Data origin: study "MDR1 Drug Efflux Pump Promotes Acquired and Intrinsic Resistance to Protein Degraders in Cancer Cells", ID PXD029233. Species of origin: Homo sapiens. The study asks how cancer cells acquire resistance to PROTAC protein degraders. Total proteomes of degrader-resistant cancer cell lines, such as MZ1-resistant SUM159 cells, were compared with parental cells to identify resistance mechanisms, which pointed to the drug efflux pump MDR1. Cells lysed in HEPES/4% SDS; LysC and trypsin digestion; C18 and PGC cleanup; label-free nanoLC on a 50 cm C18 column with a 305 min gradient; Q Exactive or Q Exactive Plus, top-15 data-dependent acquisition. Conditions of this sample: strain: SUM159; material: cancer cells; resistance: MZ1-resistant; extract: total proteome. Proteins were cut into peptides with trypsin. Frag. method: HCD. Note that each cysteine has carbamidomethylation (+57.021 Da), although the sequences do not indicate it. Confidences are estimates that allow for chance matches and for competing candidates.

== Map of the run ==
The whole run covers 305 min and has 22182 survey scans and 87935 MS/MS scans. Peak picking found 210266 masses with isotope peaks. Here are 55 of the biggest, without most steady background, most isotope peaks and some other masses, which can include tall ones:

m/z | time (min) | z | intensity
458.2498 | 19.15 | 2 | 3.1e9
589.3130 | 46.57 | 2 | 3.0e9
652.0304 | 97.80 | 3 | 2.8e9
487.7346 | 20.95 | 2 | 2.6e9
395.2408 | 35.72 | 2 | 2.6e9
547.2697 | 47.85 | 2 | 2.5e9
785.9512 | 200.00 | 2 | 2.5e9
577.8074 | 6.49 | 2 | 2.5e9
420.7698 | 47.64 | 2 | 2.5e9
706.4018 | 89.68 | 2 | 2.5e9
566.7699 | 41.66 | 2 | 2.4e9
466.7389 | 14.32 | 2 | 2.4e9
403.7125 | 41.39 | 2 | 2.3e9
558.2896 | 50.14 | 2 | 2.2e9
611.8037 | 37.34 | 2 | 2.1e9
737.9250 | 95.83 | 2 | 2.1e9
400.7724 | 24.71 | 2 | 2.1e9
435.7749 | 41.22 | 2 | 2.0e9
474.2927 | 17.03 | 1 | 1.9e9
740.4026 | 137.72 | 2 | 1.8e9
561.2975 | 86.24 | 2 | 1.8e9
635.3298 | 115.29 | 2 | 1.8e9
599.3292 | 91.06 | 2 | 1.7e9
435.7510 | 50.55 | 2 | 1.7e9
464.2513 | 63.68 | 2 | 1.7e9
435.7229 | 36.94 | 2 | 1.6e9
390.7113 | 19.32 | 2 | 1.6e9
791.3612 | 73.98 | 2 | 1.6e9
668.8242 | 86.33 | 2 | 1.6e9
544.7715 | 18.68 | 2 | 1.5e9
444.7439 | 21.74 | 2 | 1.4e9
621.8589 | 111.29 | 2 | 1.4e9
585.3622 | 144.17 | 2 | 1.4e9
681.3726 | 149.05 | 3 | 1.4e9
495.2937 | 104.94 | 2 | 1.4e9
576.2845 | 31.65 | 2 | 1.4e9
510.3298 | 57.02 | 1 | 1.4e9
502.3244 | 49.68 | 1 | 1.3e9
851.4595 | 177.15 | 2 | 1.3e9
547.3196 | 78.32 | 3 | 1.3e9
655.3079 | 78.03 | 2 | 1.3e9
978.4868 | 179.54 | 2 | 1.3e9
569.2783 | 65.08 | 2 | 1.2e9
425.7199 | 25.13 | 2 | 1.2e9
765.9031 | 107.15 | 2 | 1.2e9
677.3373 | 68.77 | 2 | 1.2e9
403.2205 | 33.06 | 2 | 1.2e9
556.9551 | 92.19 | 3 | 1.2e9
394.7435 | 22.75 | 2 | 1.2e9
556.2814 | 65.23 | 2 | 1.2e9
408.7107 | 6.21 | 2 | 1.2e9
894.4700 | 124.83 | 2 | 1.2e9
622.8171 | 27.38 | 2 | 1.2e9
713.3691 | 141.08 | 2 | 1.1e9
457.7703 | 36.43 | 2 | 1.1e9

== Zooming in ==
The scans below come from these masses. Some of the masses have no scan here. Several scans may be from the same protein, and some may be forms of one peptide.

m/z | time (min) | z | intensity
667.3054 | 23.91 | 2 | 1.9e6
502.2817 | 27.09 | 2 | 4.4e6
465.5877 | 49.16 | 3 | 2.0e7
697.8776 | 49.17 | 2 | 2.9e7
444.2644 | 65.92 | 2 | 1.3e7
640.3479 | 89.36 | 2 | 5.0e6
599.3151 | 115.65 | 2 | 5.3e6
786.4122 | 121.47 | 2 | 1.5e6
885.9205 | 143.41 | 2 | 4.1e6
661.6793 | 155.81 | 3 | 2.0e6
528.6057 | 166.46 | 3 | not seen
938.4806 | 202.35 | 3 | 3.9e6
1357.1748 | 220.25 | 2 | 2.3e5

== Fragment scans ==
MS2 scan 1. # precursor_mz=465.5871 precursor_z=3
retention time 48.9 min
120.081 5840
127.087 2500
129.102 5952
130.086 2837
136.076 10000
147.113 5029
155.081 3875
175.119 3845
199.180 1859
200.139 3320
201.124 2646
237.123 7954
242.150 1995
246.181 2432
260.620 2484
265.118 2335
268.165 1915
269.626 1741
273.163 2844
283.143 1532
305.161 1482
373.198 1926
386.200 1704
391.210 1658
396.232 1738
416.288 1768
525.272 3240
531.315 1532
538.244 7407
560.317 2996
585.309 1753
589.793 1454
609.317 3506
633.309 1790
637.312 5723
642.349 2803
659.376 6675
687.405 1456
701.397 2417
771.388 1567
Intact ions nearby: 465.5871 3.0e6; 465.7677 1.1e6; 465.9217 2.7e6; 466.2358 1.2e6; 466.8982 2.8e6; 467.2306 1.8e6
Fragment annotation:
147.113,y1 +K
246.181,y2 +V
416.288,y4 +GI
531.315,y5 +D
659.376,y6 +Q
391.210,b3 +RFS
538.244,b4 +M[+15.9949]
269.626,b4(2+)
637.312,b5 +V
129.102,y1-H2O
130.086,y1-NH3
642.349,y6-NH3
373.198,b3-H2O
260.620,b4-H2O(2+)
609.317,a5
120.081,imm(F)
Possible sequences:
#1 RFSM[+15.9949]VVQDGIVK [firm, 99%]

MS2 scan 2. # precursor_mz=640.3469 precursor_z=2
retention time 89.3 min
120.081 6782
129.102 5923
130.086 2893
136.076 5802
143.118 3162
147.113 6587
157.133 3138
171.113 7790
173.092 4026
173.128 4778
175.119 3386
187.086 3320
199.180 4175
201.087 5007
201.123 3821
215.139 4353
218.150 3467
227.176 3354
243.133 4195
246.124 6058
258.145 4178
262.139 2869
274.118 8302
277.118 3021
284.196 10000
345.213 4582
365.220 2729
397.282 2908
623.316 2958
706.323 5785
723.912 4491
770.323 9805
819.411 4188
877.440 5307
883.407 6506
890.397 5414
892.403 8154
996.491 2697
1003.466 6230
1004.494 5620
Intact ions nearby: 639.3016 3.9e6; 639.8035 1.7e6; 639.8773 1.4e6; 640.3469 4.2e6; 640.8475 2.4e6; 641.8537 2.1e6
Fragment annotation:
175.119,y1 +R
770.323,y6
883.407,y7 +I
996.491,y8 +L
171.113,b2 +VA
284.196,b3 +L
397.282,b4 +L
706.323,y6-CH4SO
819.411,y7-CH4SO
143.118,a2
136.076,imm(Y)
Possible sequences:
#1 VALLIGNM[+15.9949]NYR [firm, 99%]

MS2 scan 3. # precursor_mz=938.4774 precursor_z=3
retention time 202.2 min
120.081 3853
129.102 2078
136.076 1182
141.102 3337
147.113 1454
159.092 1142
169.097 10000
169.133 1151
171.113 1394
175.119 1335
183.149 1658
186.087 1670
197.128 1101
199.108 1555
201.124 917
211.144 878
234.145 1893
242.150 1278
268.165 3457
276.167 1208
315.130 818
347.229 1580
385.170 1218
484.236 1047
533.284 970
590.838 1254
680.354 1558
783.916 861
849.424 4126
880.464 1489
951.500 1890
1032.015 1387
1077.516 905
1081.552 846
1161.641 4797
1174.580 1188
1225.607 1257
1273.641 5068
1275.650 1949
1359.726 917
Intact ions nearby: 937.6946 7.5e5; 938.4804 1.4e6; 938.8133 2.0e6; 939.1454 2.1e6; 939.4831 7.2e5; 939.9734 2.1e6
Fragment annotation:
147.113,y1 +K
234.145,y2 +S
347.229,y3 +L
783.916,y14(2+)
1032.015,y18(2+)
1081.552,y19(2+) +V
1174.580,y21(2+) +GE
1273.641,y23(2+) +PT
849.424,y23(3+)
169.097,b2 +AP
268.165,b3 +V
129.102,y1-H2O
141.102,a2
169.133,internal-PV-CO
171.113,internal-PT-CO
197.128,internal-PV
199.108,internal-PT
201.124,internal-LS
385.170,internal-PTGE
120.081,imm(F)
136.076,imm(Y)
159.092,imm(W)
Possible sequences:
#1 APVPTGEVYFADSFDRGTLSGWILSK [good, 90%]

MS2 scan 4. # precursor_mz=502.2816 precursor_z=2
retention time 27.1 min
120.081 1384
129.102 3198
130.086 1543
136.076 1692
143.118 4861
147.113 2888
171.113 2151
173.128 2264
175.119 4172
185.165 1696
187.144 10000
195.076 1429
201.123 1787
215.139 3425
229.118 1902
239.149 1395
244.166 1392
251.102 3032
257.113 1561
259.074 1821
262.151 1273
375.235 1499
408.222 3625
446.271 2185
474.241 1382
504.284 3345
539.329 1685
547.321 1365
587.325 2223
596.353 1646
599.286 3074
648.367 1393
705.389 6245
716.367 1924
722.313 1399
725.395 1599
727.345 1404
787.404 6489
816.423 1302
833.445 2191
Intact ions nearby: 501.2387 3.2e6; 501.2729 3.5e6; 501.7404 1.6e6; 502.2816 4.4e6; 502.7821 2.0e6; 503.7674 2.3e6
Fragment annotation:
175.119,y1 +R
262.151,y2 +S
375.235,y3 +L
446.271,y4 +A
547.321,y5 +T
648.367,y6 +T
705.389,y7 +G
833.445,y8 +Q
171.113,b2 +GL
816.423,y8-NH3
408.222,y8-H2O(2+)
143.118,a2
Possible sequences:
#1 GLQGTTALSR [firm, 99%]

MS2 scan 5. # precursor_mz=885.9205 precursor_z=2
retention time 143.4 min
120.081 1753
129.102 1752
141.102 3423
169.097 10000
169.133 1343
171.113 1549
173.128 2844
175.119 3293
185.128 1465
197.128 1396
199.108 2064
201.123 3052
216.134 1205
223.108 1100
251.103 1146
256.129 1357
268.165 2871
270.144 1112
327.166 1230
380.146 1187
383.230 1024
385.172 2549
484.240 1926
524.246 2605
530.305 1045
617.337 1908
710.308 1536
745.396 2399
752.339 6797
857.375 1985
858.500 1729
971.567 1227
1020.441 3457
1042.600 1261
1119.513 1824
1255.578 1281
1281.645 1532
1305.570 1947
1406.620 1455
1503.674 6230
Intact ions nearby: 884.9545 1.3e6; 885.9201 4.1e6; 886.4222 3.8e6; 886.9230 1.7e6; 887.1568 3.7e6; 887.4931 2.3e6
Relative to scan 3, the neutral mass is about 1042.58 Da lighter. Recurring here: scan 3's b2 and b3. Moved by the same mass, divided by the ion's charge: that scan's y23(2+) to 752.339 (y13(2+) here).
Fragment annotation:
175.119,y1 +R
524.246,y4 +SFD
710.308,y6 +AD
857.375,y7 +F
1020.441,y8 +Y
1119.513,y9 +V
1305.570,y11 +GE
1406.620,y12 +T
1503.674,y13 +P
752.339,y13(2+)
169.097,b2 +AP
268.165,b3 +V
141.102,a2
169.133,internal-PV-CO
171.113,internal-PT-CO
197.128,internal-PV
199.108,internal-PT
256.129,internal-PTG
385.172,internal-PTGE
484.240,internal-PTGEV
120.081,imm(F)
Possible sequences:
#1 APVPTGEVYFADSFDR [firm, 99%]

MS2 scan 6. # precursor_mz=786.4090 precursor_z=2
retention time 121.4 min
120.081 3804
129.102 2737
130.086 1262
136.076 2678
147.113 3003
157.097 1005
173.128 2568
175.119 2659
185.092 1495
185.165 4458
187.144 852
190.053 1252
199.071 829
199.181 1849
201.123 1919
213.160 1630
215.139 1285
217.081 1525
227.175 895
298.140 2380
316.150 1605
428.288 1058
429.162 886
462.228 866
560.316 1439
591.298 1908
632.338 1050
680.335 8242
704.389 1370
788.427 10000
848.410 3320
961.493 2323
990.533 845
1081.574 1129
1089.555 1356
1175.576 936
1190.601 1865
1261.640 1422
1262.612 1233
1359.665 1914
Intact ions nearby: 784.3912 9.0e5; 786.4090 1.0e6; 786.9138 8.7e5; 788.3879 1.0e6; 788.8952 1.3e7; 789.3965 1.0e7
Fragment annotation:
147.113,y1 +K
591.298,y5
704.389,y6 +I
1175.576,y10
1262.612,y11 +S
1359.665,y12 +P
680.335,y12(2+)
213.160,b2 +VI
129.102,y1-H2O
130.086,y1-NH3
185.165,a2
298.140,internal-SEV-H2O
316.150,internal-SEV
429.162,internal-PSED
Possible sequences:
#1 VIPSEDNLISEVEK [good, 90%]

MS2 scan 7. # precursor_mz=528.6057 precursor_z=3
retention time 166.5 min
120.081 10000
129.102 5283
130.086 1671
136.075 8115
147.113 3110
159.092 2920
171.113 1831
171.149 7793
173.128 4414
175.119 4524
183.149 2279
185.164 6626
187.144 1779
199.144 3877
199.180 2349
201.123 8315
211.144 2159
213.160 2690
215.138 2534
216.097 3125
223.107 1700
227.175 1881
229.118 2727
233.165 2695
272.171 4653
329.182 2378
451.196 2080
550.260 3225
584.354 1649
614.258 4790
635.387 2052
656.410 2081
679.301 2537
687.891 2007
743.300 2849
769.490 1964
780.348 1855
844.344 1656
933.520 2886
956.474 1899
Fragment annotation:
175.119,y1 +R
451.196,y3 +EM[+15.9949]
614.258,y4 +Y
743.300,y5 +E
844.344,y6 +T
199.144,b2 +VV
550.260,y4-CH4SO
679.301,y5-CH4SO
780.348,y6-CH4SO
171.149,a2
136.075,imm(Y)
Possible sequences:
#1 VVSLLDLTEYEM[+15.9949]R [firm, 99%]

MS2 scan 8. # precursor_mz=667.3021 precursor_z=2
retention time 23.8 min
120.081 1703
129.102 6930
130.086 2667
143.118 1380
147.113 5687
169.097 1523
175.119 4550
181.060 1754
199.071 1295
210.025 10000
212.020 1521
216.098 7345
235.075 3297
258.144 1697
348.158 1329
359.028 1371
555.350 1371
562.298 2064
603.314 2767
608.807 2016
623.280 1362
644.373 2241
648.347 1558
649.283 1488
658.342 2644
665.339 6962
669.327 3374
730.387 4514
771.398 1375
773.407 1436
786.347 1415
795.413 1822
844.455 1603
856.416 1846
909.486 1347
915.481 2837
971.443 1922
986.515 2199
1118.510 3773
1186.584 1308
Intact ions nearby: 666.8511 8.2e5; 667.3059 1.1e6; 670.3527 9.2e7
Fragment annotation:
147.113,y1 +K
856.416,y7
971.443,y8 +D
1118.510,y9 +F
216.098,b2 +SQ
129.102,y1-H2O
130.086,y1-NH3
258.144,y2-NH3
199.071,b2-NH3
120.081,imm(F)
Possible sequences:
#1 SQFDSLEDHQK [good, 90%]
Probably co-isolated: RYELPAPSSGQK (2+, m/z 666.85): b4 562.298, b6 730.387, y8 771.398, b11 1186.584

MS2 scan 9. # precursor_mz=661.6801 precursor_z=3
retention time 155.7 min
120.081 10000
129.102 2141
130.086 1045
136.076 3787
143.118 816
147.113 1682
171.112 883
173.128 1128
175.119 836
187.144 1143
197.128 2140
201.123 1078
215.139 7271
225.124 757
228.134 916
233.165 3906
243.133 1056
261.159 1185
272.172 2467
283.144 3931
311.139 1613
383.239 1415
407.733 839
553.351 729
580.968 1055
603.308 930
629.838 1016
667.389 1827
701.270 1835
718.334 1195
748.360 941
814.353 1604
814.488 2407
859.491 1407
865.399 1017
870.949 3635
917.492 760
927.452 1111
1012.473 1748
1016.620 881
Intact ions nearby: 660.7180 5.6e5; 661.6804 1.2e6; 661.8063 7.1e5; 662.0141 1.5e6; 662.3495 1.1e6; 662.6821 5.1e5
Fragment annotation:
147.113,y1 +K
383.239,y3 +HV
553.351,y5 +AV
667.389,y6 +N
407.733,y7(2+) +F
870.949,y16(2+)
580.968,y16(3+)
243.133,b2 +EI
814.353,b8
129.102,y1-H2O
130.086,y1-NH3
225.124,b2-H2O
215.139,a2
143.118,internal-AV-CO
171.112,internal-AV
233.165,internal-IF-CO
261.159,internal-IF
120.081,imm(F)
Possible sequences:
#1 EIPN[+0.9840]GNTSELIFNAVHVK [fair, 70%]
#2 EIPNGN[+0.9840]TSELIFNAVHVK [speculative, 15%]
The doubt is over which residue is modified.

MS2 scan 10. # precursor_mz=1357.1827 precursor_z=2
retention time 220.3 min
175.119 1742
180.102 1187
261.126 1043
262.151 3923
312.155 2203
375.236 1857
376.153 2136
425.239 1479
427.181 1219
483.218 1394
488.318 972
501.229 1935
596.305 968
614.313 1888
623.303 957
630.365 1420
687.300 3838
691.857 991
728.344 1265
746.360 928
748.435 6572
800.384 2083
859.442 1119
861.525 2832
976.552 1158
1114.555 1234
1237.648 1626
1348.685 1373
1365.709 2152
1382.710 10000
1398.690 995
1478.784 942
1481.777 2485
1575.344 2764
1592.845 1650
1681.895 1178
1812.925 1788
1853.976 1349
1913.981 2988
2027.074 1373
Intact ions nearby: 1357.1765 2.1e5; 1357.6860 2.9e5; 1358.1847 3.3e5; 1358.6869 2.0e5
Fragment annotation:
175.119,y1 +R
262.151,y2 +S
375.236,y3 +I
488.318,y4 +L
748.435,y6 +PY
861.525,y7 +L
976.552,y8 +D
1237.648,y10 +NF
1365.709,y11 +Q
1478.784,y12 +I
1592.845,y13 +N
1812.925,y15 +GY
1913.981,y16 +T
2027.074,y17 +I
261.126,b2 +IM[+15.9949]
376.153,b3 +D
687.300,b6 +PDV
800.384,b7 +I
312.155,b3-CH4SO
623.303,b6-CH4SO
425.239,internal-PDVI
427.181,internal-DPDV
Possible sequences:
#1 IM[+15.9949]DPDVITGYNIQNFDLPYLISR [firm, 99%]

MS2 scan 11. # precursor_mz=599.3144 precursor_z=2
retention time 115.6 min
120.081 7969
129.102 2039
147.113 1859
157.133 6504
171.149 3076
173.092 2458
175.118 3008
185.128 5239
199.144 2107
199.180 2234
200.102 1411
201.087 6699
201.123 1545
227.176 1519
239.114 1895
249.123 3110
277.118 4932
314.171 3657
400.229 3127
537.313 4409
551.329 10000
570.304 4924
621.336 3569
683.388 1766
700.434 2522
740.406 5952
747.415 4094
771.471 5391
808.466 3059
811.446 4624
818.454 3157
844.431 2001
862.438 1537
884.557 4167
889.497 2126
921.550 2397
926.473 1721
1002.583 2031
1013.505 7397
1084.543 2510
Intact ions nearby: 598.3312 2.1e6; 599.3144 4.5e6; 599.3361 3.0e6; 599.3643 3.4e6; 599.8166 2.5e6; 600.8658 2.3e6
Fragment annotation:
175.118,y1 +R
570.304,y4 +FFT
683.388,y5 +I
740.406,y6 +G
811.446,y7 +A
926.473,y8 +D
1013.505,y9 +S
1084.543,y10 +A
185.128,b2 +LA
157.133,a2
120.081,imm(F)
Possible sequences:
#1 LASDAGIFFTR [good, 90%]
Probably co-isolated: THPSVVPGSIAFSLPQR (3+, m/z 598.33): b2 239.114, y3 400.229, b6 621.336, y6 747.415, y7 818.454, b9 862.438

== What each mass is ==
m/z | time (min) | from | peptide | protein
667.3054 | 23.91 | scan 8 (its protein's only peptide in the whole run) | SQFDSLEDHQK | DNAJC25 (rests on one peptide)
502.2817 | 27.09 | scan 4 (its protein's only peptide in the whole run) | GLQGTTALSR | HEMK2 (rests on one peptide)
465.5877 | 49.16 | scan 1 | RFSM[+15.9949]VVQDGIVK | PRDX5
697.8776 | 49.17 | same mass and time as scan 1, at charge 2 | RFSM[+15.9949]VVQDGIVK | PRDX5
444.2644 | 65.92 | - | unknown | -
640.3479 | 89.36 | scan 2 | VALLIGNM[+15.9949]NYR | MALT1
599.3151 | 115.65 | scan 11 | LASDAGIFFTR | SH3GLB2
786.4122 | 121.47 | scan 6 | VIPSEDNLISEVEK | LPIN2
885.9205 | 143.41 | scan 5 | APVPTGEVYFADSFDR | CANX
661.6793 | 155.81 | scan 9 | EIPN[+0.9840]GNTSELIFNAVHVK (site uncertain) | MALT1
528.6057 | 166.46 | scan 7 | VVSLLDLTEYEM[+15.9949]R | MALT1
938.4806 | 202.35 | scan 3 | APVPTGEVYFADSFDRGTLSGWILSK | CANX
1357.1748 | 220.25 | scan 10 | IM[+15.9949]DPDVITGYNIQNFDLPYLISR | POLD1

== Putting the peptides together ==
- Scans 2, 7 and 9: 3 peptides of Mucosa-associated lymphoid tissue lymphoma translocation protein 1 (MALT1, Q9UDY8). These scans cover residues 166-183, 344-354 and 380-392 of its 824 residues.
- Scans 3 and 5: 2 peptides of Calnexin (CANX, P27824). These scans cover residues 62-87 of its 592 residues.